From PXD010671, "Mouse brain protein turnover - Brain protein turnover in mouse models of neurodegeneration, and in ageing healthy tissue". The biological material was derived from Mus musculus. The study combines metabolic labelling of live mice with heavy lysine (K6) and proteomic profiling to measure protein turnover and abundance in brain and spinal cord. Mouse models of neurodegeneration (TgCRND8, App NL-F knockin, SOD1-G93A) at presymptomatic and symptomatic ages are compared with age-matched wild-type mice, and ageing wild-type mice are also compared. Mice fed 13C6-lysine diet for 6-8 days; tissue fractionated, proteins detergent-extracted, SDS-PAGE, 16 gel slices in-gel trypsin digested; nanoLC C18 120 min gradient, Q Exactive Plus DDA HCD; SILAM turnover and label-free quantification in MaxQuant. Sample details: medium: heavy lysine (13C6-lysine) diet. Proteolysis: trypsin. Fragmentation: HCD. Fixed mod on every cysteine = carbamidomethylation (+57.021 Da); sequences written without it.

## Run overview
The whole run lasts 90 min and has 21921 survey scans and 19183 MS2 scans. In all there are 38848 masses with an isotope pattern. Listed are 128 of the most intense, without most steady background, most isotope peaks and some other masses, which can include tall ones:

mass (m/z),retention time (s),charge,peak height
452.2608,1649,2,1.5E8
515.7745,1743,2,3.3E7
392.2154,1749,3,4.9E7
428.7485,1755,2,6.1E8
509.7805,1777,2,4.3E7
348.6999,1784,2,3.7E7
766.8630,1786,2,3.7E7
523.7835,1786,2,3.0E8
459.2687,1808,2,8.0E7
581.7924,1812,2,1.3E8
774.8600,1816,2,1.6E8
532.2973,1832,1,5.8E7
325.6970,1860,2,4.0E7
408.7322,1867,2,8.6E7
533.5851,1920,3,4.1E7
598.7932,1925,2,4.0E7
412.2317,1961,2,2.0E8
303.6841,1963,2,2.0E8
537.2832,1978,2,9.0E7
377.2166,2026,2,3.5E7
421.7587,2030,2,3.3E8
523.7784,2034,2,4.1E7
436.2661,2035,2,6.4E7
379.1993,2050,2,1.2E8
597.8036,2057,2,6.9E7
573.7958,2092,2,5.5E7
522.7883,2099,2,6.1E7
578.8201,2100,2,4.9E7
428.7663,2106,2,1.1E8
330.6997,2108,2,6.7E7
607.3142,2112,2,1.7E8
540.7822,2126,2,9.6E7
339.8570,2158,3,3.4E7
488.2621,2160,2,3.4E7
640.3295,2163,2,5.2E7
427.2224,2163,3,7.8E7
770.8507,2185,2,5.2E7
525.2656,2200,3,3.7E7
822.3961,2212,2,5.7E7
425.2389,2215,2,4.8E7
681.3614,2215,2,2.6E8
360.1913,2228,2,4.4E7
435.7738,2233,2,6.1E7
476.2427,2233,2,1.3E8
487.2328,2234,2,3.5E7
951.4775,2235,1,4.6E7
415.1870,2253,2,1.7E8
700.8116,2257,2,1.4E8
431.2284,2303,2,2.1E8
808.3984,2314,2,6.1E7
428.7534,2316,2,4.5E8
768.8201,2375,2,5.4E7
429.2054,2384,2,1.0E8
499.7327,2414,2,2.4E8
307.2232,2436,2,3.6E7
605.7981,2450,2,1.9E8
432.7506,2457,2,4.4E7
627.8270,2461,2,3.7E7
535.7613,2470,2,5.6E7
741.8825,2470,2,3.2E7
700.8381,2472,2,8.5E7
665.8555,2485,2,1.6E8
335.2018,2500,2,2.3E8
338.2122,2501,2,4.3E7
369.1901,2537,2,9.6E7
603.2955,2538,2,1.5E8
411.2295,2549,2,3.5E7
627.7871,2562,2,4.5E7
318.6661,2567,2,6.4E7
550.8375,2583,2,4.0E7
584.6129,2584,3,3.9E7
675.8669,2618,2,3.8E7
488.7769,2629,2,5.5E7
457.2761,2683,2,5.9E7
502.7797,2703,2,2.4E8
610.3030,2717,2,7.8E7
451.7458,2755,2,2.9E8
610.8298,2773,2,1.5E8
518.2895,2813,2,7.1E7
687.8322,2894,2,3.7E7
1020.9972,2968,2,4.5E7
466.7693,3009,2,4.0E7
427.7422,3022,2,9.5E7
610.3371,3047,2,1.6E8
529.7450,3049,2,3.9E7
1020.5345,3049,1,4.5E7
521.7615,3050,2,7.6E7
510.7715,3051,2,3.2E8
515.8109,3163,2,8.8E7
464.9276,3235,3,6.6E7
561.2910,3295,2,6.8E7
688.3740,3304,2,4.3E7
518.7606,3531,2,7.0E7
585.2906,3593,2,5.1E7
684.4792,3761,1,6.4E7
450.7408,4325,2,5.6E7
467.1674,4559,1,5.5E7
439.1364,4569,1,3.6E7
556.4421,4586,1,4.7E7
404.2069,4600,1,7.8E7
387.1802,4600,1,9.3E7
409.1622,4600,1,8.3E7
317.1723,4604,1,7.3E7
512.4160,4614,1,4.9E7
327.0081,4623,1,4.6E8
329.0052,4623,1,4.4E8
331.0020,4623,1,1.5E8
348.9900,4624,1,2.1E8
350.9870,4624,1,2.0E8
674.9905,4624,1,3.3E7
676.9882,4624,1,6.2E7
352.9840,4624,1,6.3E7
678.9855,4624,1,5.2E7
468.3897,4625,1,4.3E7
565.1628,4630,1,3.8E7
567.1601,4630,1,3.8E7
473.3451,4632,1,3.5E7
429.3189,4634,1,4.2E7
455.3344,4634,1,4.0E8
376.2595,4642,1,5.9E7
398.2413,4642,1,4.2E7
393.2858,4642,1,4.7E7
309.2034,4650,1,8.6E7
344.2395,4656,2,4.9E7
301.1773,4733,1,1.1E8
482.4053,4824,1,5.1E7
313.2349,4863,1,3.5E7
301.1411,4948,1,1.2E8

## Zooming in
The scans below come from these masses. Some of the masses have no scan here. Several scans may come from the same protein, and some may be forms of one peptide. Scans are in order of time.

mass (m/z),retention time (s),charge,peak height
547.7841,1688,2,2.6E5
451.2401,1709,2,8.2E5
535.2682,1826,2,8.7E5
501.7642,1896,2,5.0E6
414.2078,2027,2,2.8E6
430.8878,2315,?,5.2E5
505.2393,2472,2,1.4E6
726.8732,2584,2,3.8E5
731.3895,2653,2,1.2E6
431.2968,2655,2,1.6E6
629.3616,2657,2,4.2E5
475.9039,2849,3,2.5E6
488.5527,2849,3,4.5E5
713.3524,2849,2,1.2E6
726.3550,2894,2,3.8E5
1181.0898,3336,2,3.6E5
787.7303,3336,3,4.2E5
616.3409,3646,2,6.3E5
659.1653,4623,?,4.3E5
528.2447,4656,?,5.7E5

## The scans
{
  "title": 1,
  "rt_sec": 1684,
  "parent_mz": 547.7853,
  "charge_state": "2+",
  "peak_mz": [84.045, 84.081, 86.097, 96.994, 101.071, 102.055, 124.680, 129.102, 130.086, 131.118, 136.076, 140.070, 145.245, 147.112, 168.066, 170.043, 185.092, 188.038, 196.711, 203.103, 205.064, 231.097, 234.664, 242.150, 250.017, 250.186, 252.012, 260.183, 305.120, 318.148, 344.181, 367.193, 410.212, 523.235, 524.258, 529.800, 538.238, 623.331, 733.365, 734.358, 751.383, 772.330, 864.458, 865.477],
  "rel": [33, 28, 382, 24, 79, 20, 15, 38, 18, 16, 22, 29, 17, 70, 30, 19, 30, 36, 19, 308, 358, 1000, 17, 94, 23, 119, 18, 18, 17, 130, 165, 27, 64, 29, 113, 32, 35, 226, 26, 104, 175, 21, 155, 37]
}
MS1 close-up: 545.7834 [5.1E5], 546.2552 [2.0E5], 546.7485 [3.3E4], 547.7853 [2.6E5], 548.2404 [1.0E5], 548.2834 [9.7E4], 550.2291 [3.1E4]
Proposed peptide: TEIQVNCPK[Label:13C(6)]
Match confidence: 99%
Interpreted peaks:
E-H2O immonium: 84.045
L/I immonium: 86.097
Q immonium: 101.071
E immonium: 102.055
a2: 203.103
b2: 231.097
internal IQ: 242.150
y2: 250.186
b3: 344.181
y3: 410.212
y4: 524.258
y5: 623.331
y6-NH3: 734.358
y6: 751.383
y7: 864.458

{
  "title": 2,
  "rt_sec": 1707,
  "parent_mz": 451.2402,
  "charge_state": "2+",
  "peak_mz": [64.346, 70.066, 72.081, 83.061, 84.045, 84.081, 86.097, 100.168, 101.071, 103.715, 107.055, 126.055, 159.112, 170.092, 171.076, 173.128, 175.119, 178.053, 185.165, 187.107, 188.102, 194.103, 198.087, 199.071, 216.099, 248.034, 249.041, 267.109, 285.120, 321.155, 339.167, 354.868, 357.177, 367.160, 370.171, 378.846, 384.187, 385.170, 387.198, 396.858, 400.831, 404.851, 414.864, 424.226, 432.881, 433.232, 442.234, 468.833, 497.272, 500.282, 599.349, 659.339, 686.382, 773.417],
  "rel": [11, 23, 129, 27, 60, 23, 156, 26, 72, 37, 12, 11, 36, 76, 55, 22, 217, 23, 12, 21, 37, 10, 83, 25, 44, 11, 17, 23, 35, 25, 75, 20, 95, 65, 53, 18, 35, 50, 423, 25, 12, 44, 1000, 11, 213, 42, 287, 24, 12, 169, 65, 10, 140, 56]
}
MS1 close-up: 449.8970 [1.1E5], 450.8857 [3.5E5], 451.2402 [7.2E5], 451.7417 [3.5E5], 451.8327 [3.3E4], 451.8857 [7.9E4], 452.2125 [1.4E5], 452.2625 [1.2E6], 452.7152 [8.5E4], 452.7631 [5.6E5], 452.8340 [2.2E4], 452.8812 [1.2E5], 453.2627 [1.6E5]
Proposed peptide: QSSVIPDR
Match confidence: 99%
Interpreted peaks:
P immonium: 70.066
V immonium: 72.081
Q-NH3 immonium: 84.045
L/I immonium: 86.097
a1: 101.071
internal SV-CO: 159.112
y1: 175.119
internal SV: 187.107
a2: 188.102
b2-H2O: 198.087
b2-NH3: 199.071
b2: 216.099
b3-H2O: 285.120
y3-NH3: 370.171
b4-H2O: 384.187
b4-NH3: 385.170
y3: 387.198
precursor-H2O^2: 442.234
b5-H2O: 497.272
y4: 500.282
y5: 599.349
y6: 686.382
y7: 773.417

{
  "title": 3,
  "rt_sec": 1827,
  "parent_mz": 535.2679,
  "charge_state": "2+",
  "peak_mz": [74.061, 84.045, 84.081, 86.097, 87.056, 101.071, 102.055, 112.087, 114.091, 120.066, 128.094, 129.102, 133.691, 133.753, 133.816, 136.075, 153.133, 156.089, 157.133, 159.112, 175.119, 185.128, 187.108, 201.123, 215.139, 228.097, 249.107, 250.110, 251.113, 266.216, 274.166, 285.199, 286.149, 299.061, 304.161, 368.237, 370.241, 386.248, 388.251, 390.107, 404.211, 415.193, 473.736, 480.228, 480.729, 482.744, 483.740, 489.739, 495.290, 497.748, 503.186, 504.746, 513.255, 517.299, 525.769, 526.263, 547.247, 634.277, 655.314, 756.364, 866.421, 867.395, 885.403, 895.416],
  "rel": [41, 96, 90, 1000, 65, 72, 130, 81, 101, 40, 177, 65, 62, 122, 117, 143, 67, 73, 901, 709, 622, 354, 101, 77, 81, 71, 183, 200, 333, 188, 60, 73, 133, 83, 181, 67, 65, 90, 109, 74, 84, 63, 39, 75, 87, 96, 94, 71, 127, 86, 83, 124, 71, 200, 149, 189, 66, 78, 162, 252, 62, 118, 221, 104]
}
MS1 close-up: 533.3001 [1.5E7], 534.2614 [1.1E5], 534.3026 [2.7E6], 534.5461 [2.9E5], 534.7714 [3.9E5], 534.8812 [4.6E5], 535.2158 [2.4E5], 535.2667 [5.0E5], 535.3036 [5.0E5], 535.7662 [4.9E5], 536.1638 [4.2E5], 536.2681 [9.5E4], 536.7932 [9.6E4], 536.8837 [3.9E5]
Proposed peptide: ALETCGGDLK[Label:13C(6)]
Match confidence: 99%
Interpreted peaks:
T immonium: 74.061
E-H2O immonium: 84.045
L/I immonium: 86.097
E immonium: 102.055
y1: 153.133
a2: 157.133
b2: 185.128
y2: 266.216
internal CGGD: 390.107
y5: 495.290
precursor-H2O^2: 526.263
y6: 655.314
y7: 756.364
y8-H2O: 867.395
y8: 885.403

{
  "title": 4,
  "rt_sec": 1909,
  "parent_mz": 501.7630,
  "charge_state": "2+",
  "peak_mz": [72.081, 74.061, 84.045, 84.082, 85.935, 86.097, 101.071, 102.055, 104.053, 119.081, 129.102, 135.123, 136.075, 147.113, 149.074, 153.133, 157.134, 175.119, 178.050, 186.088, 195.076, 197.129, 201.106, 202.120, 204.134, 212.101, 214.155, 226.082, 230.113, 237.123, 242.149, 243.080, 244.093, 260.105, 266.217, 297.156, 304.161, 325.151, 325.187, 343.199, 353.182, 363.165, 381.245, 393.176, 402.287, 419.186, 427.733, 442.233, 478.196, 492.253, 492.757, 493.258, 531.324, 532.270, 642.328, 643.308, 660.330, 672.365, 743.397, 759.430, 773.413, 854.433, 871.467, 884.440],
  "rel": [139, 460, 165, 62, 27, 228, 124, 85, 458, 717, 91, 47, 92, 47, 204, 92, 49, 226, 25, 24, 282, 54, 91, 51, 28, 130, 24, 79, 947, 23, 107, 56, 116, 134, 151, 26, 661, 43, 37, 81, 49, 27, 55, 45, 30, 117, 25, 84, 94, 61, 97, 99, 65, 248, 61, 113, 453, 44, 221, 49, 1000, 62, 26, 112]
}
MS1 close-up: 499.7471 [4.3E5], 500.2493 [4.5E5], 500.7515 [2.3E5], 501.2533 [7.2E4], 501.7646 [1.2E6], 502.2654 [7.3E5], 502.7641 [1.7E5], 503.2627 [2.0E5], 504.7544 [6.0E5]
Proposed peptide: TQLQLDER
Match confidence: 99%
Interpreted peaks:
a1: 74.061
E-H2O immonium: 84.045
L/I immonium: 86.097
Q immonium: 101.071
E immonium: 102.055
y1: 175.119
a2: 202.120
b2-H2O: 212.101
internal QL-CO: 214.155
b2: 230.113
internal QL: 242.149
y2: 304.161
b3-H2O: 325.187
b3: 343.199
y3: 419.186
y7-H2O^2: 442.233
precursor-H2O^2: 492.757
precursor-H2O^2 iso1: 493.258
y4: 532.270
y5-NH3: 643.308
y5: 660.330
y6: 773.413
y7-NH3: 884.440

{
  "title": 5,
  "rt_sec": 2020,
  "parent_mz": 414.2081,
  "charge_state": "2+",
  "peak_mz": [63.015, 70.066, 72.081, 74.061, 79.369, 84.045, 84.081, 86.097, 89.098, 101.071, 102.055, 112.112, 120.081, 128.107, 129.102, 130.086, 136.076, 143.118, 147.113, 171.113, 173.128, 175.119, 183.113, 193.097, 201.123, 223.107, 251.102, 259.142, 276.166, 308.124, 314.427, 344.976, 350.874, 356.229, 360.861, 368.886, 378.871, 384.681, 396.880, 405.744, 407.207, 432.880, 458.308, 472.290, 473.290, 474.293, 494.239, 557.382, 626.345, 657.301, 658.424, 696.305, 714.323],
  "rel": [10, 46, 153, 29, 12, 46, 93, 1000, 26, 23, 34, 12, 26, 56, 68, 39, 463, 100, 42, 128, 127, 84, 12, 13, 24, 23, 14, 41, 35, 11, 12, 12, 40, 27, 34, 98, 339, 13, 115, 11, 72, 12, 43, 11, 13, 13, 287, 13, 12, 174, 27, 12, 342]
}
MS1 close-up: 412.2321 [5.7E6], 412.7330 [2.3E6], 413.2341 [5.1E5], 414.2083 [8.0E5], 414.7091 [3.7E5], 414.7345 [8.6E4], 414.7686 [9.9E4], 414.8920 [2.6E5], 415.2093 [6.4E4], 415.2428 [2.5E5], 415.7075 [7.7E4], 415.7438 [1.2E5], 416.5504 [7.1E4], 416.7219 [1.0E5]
Proposed peptide: LGYSMTR
Match confidence: 99%
Interpreted peaks:
T immonium: 74.061
L/I immonium: 86.097
Y immonium: 136.076
a2: 143.118
b2: 171.113
y1: 175.119
internal YS-CO: 223.107
internal YS: 251.102
y2-NH3: 259.142
y2: 276.166
internal GYS: 308.124
y3: 407.207
y4: 494.239
y5: 657.301
y6: 714.323

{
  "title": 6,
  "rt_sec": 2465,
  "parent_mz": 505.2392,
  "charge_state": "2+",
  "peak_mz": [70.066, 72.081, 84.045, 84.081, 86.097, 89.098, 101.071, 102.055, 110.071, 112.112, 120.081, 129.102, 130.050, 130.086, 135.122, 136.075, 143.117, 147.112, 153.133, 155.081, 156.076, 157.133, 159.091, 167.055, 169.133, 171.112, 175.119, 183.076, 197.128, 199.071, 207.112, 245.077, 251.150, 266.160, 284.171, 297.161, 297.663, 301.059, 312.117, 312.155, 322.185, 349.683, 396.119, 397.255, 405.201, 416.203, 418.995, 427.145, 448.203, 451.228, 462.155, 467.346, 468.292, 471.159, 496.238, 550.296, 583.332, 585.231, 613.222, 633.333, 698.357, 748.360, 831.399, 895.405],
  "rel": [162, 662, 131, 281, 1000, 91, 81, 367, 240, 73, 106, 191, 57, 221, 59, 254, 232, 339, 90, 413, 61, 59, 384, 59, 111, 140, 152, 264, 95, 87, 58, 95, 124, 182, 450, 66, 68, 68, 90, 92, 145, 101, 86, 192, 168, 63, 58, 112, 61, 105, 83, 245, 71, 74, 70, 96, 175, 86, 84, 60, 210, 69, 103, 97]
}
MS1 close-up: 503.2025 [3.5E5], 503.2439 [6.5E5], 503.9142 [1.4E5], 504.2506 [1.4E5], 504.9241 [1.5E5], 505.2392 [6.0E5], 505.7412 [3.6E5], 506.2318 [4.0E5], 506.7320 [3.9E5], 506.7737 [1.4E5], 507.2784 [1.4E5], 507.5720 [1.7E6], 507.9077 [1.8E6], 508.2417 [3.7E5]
Proposed peptide: [Gln->pyro-Glu]-QAEDWLHK
Match confidence: 99%
Interpreted peaks:
a1: 84.045
K-NH3 immonium: 84.081
L/I immonium: 86.097
Q immonium: 101.071
E immonium: 102.055
H immonium: 110.071
y1-H2O: 129.102
y1-NH3: 130.086
y1: 147.112
a2: 155.081
W immonium: 159.091
b2: 183.076
internal ED: 245.077
internal LH: 251.150
y2-H2O: 266.160
y2: 284.171
b3: 312.117
y5^2: 349.683
y3: 397.255
y6-H2O^2: 405.201
b4: 427.145
precursor-H2O^2: 496.238
y4: 583.332
a5: 585.231
b5: 613.222
y5: 698.357

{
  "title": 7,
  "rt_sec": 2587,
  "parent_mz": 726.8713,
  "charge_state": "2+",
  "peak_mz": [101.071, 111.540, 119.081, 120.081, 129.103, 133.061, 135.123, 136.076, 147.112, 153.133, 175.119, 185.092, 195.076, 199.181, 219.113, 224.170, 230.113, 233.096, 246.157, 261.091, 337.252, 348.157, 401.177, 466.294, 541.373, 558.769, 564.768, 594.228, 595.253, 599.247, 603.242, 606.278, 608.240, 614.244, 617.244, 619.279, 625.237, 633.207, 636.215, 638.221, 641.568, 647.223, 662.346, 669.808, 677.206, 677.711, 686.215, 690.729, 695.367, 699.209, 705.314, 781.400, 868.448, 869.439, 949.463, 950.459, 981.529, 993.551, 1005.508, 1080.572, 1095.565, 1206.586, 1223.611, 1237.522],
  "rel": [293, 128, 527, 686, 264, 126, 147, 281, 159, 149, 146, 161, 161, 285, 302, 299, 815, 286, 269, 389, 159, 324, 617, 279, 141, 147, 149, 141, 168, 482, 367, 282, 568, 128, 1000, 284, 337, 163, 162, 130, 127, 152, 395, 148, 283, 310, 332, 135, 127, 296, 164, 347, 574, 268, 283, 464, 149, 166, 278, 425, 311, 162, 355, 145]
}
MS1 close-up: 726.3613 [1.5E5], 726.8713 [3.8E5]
Proposed peptide: TQQNLSWEEIAK[Label:13C(6)]
Match confidence: 99%
Interpreted peaks:
Q immonium: 101.071
y1-H2O: 135.123
y1: 153.133
y2: 224.170
b2: 230.113
y3: 337.252
y4: 466.294
y7: 868.448
y8: 981.529
y9: 1095.565
y10-NH3: 1206.586

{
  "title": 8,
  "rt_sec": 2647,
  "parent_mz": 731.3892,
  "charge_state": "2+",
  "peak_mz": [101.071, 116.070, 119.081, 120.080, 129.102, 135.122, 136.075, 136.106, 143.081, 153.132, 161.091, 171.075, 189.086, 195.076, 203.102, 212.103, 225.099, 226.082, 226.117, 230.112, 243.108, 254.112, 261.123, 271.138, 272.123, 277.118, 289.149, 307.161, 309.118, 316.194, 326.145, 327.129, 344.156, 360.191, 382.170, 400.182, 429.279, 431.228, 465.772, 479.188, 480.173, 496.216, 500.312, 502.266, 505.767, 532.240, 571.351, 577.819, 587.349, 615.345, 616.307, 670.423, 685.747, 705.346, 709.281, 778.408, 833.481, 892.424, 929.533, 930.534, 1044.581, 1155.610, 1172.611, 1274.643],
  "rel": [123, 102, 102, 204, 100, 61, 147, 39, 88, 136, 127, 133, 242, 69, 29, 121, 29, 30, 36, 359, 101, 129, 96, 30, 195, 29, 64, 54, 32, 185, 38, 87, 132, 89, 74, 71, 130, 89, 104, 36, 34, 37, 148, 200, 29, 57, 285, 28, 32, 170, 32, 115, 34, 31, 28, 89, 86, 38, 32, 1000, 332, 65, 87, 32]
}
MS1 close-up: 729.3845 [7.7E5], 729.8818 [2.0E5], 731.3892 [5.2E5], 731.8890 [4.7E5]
Proposed peptide: STTQNPYVAALYK[Label:13C(6)]
Match confidence: 99%
Interpreted peaks:
Q immonium: 101.071
y1-H2O: 135.122
Y immonium: 136.075
y1-NH3: 136.106
internal AA: 143.081
y1: 153.132
a2: 161.091
b2-H2O: 171.075
b2: 189.086
internal TT: 203.102
internal NP: 212.103
internal TQ: 230.112
internal QN: 243.108
internal PY: 261.123
b3-H2O: 272.123
y2: 316.194
internal TQN-H2O: 326.145
internal TQN: 344.156
internal PYV: 360.191
b4-H2O: 400.182
y3: 429.279
internal PYVA: 431.228
y8^2: 465.772
y4: 500.312
internal PYVAA: 502.266
b5: 532.240
y5: 571.351
internal PYVAAL: 615.345
y6: 670.423
y7: 833.481
y8: 930.534
y9: 1044.581
y10-NH3: 1155.610

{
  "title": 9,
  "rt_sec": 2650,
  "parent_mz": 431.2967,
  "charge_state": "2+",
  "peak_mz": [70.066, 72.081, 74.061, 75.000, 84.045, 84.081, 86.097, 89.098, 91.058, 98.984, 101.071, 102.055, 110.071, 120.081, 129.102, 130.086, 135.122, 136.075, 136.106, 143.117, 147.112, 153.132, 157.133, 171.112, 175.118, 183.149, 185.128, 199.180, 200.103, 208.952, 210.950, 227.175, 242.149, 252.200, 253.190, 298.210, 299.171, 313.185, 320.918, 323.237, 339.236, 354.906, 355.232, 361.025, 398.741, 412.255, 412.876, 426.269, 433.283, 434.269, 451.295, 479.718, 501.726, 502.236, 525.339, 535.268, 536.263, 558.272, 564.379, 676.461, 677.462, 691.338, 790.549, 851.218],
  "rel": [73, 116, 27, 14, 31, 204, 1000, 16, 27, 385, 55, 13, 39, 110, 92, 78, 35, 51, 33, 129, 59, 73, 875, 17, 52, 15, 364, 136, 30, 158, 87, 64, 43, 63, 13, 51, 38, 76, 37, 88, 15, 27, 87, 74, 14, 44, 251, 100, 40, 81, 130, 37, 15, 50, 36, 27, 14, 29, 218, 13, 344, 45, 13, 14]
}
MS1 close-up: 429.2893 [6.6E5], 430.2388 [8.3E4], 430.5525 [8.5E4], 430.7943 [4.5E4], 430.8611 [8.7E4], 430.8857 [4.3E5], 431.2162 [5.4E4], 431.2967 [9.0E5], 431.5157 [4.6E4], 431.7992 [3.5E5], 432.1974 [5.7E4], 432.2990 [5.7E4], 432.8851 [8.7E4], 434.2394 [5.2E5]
Proposed peptide: ALLIQAVK[Label:13C(6)]
Match confidence: 99%
Interpreted peaks:
V immonium: 72.081
Q-NH3 immonium: 84.045
L/I immonium: 86.097
Q immonium: 101.071
y1-H2O: 135.122
y1-NH3: 136.106
internal AV-CO: 143.117
y1: 153.132
a2: 157.133
internal AV: 171.112
b2: 185.128
internal LL-CO: 199.180
internal QA: 200.103
internal LL: 227.175
internal IQ: 242.149
y2: 252.200
b3: 298.210
internal QAV: 299.171
internal IQA: 313.185
y3: 323.237
y6^2: 339.236
internal LIQ: 355.232
internal IQAV: 412.255
internal LIQA: 426.269
y4-H2O: 433.283
y4-NH3: 434.269
y4: 451.295
y5: 564.379
y6: 677.462
y7: 790.549

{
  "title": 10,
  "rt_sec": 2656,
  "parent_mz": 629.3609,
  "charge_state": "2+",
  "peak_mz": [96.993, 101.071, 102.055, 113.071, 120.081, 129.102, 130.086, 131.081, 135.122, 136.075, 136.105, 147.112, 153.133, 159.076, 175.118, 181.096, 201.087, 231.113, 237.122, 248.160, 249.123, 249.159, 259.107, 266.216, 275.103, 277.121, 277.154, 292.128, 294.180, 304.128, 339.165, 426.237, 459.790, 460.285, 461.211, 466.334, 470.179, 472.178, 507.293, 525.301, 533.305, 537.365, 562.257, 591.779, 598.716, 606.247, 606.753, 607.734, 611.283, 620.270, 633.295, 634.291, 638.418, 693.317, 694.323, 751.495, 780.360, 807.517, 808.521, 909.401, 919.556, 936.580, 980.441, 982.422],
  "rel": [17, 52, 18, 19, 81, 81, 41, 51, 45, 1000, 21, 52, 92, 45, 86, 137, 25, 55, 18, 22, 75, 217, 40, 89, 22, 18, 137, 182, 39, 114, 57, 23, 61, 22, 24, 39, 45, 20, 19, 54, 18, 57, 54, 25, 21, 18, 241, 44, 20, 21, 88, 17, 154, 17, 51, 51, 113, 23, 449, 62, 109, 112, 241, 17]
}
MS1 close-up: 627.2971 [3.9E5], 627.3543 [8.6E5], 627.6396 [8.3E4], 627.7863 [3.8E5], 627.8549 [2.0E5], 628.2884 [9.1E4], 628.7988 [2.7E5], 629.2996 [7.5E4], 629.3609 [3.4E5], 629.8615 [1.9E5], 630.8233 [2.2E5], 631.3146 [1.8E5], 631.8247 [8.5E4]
Proposed peptide: GTYQGLTATVLK[Label:13C(6)]
Match confidence: 99%
Interpreted peaks:
Q immonium: 101.071
a2: 131.081
y1-H2O: 135.122
Y immonium: 136.075
y1-NH3: 136.105
y1: 153.133
b2: 159.076
y2: 266.216
internal YQ: 292.128
b3-H2O: 304.128
y9-H2O^2: 459.790
y9-NH3^2: 460.285
y4: 466.334
y5: 537.365
y6: 638.418
y7: 751.495
y8: 808.521
y9-NH3: 919.556
y9: 936.580

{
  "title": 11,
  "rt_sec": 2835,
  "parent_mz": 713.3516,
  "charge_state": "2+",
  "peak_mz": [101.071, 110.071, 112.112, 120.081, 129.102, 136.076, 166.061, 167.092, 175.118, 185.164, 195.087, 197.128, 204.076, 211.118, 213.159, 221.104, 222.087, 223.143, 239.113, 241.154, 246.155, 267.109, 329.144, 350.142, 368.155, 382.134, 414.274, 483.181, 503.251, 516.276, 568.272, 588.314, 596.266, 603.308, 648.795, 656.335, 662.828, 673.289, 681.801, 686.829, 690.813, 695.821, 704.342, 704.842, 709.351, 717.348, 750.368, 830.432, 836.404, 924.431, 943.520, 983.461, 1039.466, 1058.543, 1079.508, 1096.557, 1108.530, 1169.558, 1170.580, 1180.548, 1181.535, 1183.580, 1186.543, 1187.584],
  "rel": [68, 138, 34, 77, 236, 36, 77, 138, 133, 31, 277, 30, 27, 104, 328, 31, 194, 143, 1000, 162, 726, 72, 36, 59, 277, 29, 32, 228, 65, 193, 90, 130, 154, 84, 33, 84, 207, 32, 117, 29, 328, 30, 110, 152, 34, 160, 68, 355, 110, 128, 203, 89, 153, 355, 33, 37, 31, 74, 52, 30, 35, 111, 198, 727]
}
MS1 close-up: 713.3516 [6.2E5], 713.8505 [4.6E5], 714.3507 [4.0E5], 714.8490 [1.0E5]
Proposed peptide: THEDILENLDAR
Match confidence: 99%
Interpreted peaks:
H immonium: 110.071
y1: 175.118
a2: 211.118
b2-H2O: 221.104
b2: 239.113
y2: 246.155
internal HE: 267.109
b3-H2O: 350.142
b3: 368.155
internal HED: 382.134
b4: 483.181
a5: 568.272
y5: 588.314
b5: 596.266
y11^2: 662.828
precursor-H2O^2: 704.342
precursor-NH3^2: 704.842
b6: 709.351
y6: 717.348
y7: 830.432
y8: 943.520
y9: 1058.543
b10: 1180.548
y10: 1187.584

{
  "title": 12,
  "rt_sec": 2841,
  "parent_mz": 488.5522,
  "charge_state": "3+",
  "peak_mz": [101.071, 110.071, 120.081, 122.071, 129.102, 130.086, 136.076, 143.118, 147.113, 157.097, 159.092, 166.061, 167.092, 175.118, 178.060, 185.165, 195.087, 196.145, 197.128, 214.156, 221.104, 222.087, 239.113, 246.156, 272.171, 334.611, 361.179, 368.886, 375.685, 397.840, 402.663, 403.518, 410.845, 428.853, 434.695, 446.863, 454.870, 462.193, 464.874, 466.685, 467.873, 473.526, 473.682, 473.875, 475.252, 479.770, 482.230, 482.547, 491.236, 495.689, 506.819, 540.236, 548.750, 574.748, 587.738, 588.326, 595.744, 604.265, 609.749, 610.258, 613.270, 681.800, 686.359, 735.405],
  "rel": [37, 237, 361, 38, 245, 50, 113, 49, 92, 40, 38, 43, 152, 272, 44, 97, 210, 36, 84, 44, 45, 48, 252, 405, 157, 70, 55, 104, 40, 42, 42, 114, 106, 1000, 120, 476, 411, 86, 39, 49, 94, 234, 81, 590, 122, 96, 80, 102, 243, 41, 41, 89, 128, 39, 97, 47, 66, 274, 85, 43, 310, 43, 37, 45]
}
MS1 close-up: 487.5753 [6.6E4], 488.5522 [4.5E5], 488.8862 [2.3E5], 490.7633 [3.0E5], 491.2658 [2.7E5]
Against scan 11, this peptide measures about 37.95 Da heavier. Shared peaks include that scan's b2, y1 and y2. Moved by the same mass, divided by the ion's charge: that scan's y11^2 to 681.800.
Proposed peptide: THEDILENLDAR and a calcium ion in place of two protons (+37.947 Da), position not fixed by the fragments
Match confidence: 90%
Interpreted peaks:
H immonium: 110.071
y1: 175.118
b2-H2O: 221.104
b2: 239.113
y2: 246.156
y3: 361.179
y7^2: 434.695
y11^3: 454.870
y8-H2O^2: 482.230
precursor-H2O^3: 482.547
y8^2: 491.236
b8^2: 495.689
y9-NH3^2: 540.236
y9^2: 548.750
y10-H2O^2: 604.265
b10^2: 609.749
y10^2: 613.270
y11^2: 681.800

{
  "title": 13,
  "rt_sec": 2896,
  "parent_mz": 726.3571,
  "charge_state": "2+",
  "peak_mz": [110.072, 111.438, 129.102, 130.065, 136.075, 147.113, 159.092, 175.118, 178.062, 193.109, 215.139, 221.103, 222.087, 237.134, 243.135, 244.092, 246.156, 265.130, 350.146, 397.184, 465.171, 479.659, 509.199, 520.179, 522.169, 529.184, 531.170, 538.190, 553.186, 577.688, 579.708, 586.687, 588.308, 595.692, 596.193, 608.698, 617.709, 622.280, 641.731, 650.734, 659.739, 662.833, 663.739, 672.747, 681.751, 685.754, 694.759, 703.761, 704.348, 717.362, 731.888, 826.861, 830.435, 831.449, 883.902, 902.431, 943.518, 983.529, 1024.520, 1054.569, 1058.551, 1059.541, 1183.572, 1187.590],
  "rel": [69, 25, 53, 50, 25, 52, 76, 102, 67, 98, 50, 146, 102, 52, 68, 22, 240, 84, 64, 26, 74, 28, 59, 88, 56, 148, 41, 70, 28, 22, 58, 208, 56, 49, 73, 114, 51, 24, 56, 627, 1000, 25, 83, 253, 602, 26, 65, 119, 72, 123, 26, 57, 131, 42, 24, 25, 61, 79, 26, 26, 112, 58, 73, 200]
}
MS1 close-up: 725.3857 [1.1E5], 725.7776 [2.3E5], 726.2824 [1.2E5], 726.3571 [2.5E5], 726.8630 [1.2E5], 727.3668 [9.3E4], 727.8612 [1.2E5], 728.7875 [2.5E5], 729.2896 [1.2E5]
Against scan 11, the neutral mass is about 26.01 Da heavier. The peaks in common include that scan's y1, y2, y5, y7, y8, y9, y10 and y11^2. Shifted by that mass: that scan's b2 to 265.130, b4 to 509.199, b5 to 622.280.
Proposed peptide: [Delta:H(2)C(2)]-THEDILENLDAR
Match confidence: 85%
Interpreted peaks:
H immonium: 110.072
y1: 175.118
a2: 237.134
y2: 246.156
b2: 265.130
b4: 509.199
y5: 588.308
b5: 622.280
y11^2: 662.833
y7: 830.435
y8: 943.518
y9: 1058.551
y10: 1187.590

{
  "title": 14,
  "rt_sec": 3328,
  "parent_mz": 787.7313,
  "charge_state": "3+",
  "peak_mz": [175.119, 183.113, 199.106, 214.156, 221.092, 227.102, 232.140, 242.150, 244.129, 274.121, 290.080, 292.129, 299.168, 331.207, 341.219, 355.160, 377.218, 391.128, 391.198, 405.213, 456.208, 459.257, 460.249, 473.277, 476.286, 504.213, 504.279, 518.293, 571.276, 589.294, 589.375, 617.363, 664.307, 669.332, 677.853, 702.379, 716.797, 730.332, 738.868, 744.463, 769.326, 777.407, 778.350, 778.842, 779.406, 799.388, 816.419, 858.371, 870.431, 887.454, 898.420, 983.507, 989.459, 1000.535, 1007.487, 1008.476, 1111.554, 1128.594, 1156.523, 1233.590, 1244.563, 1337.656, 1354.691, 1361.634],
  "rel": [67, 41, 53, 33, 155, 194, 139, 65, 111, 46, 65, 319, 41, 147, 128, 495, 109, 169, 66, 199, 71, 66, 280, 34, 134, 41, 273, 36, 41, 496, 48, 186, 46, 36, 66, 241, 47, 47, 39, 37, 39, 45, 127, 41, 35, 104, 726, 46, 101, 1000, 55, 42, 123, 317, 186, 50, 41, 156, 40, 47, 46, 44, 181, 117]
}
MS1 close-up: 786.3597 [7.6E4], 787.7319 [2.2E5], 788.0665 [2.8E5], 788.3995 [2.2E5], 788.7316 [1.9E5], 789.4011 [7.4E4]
Proposed peptide: YGALVICETPEQIANLEEVGR
Match confidence: 99%
Interpreted peaks:
y1: 175.119
internal TP: 199.106
internal QI-CO: 214.156
b2: 221.092
internal PE: 227.102
y2: 232.140
internal QI: 242.150
b3-H2O: 274.121
internal CE: 290.080
b3: 292.129
y3: 331.207
internal GALV: 341.219
internal PEQ: 355.160
a4: 377.218
internal CET: 391.128
b4: 405.213
internal TPEQ: 456.208
y4: 460.249
a5: 476.286
internal ICET: 504.213
b5: 504.279
y5-H2O: 571.276
y5: 589.294
b6: 617.363
y12-NH3^2: 669.332
y12^2: 677.853
y6: 702.379
y7-NH3: 799.388
y7: 816.419
y8-NH3: 870.431
y8: 887.454
y9-NH3: 983.507
y9: 1000.535
b9: 1007.487
y10: 1128.594
b11: 1233.590
y12-NH3: 1337.656
y12: 1354.691
b12: 1361.634

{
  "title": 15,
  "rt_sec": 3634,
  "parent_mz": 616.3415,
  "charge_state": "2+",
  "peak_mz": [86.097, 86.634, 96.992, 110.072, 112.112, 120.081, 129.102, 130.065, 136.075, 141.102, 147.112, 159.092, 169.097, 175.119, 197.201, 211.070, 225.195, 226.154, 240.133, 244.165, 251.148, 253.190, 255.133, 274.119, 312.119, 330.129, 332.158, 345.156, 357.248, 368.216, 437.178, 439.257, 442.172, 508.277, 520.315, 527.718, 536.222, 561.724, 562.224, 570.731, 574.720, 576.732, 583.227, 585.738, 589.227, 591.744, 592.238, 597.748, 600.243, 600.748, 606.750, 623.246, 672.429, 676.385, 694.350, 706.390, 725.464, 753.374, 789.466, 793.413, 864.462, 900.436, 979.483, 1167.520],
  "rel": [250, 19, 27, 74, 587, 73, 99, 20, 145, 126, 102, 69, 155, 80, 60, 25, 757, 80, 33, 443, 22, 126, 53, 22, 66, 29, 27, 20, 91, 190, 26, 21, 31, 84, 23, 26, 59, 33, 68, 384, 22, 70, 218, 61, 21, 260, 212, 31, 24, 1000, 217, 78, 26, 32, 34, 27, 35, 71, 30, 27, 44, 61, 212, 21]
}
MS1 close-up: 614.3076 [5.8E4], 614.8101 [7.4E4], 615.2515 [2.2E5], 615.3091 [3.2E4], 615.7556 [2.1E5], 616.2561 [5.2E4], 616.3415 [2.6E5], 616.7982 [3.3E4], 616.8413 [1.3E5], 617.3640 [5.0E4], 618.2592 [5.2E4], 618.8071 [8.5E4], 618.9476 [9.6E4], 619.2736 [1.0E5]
Proposed peptide: [Delta:H(2)C(2)]-LLDASWYLPK
Match confidence: 90%
Interpreted peaks:
L/I immonium: 86.097
a1: 112.112
y1-H2O: 129.102
Y immonium: 136.075
y1: 147.112
W immonium: 159.092
a2: 225.195
y2-H2O: 226.154
y2: 244.165
b2: 253.190
internal SW: 274.119
internal ASW: 345.156
y3: 357.248
b3: 368.216
internal SWY: 437.178
b4: 439.257
b5-H2O: 508.277
y4: 520.315
b6-H2O: 694.350
y5: 706.390
y7: 864.462
y8: 979.483

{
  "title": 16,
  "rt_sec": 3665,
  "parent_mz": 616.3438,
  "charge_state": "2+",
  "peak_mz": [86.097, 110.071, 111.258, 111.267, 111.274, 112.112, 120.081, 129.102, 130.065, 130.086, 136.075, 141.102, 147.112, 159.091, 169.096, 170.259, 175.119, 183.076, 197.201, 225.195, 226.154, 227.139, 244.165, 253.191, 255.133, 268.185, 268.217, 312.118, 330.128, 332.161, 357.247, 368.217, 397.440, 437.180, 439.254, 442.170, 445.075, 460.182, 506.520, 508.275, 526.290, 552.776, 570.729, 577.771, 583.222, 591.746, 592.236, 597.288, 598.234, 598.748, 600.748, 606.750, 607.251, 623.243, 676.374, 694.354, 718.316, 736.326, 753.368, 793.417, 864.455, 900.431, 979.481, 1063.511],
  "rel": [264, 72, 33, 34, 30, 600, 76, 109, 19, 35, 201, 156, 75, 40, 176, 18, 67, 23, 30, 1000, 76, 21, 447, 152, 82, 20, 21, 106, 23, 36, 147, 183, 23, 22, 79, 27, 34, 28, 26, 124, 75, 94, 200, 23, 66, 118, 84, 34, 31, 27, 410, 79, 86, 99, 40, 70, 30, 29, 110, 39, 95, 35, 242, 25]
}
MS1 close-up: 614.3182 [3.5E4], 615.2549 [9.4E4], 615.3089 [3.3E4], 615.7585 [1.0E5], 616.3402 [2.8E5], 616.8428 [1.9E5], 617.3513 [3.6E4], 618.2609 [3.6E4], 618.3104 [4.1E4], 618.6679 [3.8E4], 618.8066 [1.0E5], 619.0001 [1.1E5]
The same precursor as scan 15. Shared peaks include that scan's b2, b3, b4, y1, y2, y3, y7 and y8.
Proposed peptide: [Delta:H(2)C(2)]-LLDASWYLPK
Match confidence: 90%
Interpreted peaks:
L/I immonium: 86.097
a1: 112.112
y1-H2O: 129.102
y1-NH3: 130.086
Y immonium: 136.075
y1: 147.112
W immonium: 159.091
a2: 225.195
y2-H2O: 226.154
y2-NH3: 227.139
y2: 244.165
b2: 253.191
y3: 357.247
b3: 368.217
internal SWY: 437.180
b4: 439.254
internal DASW: 460.182
b5-H2O: 508.275
b5: 526.290
b6-H2O: 694.354
y6: 793.417
y7: 864.455
y8: 979.481

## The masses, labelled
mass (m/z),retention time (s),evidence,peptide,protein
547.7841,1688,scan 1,TEIQVNCPK[Label:13C(6)],Sypl1
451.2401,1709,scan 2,QSSVIPDR,Pnpo
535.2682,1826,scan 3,ALETCGGDLK[Label:13C(6)],Tsfm
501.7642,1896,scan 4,TQLQLDER,Slc25a1
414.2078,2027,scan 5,LGYSMTR,Tprg1l
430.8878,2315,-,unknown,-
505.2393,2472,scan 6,[Gln->pyro-Glu]-QAEDWLHK,Tsfm
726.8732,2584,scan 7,TQQNLSWEEIAK[Label:13C(6)],Coq5
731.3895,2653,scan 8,STTQNPYVAALYK[Label:13C(6)],Plpp3
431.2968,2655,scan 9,ALLIQAVK[Label:13C(6)],Tprg1l
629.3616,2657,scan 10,GTYQGLTATVLK[Label:13C(6)],Slc25a1
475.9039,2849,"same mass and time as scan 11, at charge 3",THEDILENLDAR,Mpst
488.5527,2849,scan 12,THEDILENLDAR + a calcium ion in place of two protons (+37.947 Da) (site open),Mpst
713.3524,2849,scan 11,THEDILENLDAR,Mpst
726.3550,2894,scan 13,[Delta:H(2)C(2)]-THEDILENLDAR,Mpst
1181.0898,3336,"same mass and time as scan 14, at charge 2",YGALVICETPEQIANLEEVGR,Tsfm
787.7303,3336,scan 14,YGALVICETPEQIANLEEVGR,Tsfm
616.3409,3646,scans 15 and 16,[Delta:H(2)C(2)]-LLDASWYLPK,Mpst
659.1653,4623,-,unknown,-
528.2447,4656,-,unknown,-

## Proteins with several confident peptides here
- Scans 3, 6 and 14: 3 peptides of Elongation factor Ts, mitochondrial (Tsfm, Q9CZR8). These scans cover residues 66-83 and 233-253 of its 324 residues.
- Scans 4 and 10: 2 peptides of Tricarboxylate transport protein, mitochondrial (Slc25a1, Q8JZU2). These scans cover residues 51-58 and 179-190 of its 311 residues.
- Scans 5 and 9: 2 peptides of Tumor protein p63-regulated gene 1-like protein (Tprg1l, Q9DBS2). These scans cover residues 208-215 and 255-261 of its 266 residues.
- Scans 11, 12, 13, 15 and 16: 2 peptides of 3-mercaptopyruvate sulfurtransferase (Mpst, Q99J99). These scans cover residues 31-40 and 165-176 of its 297 residues.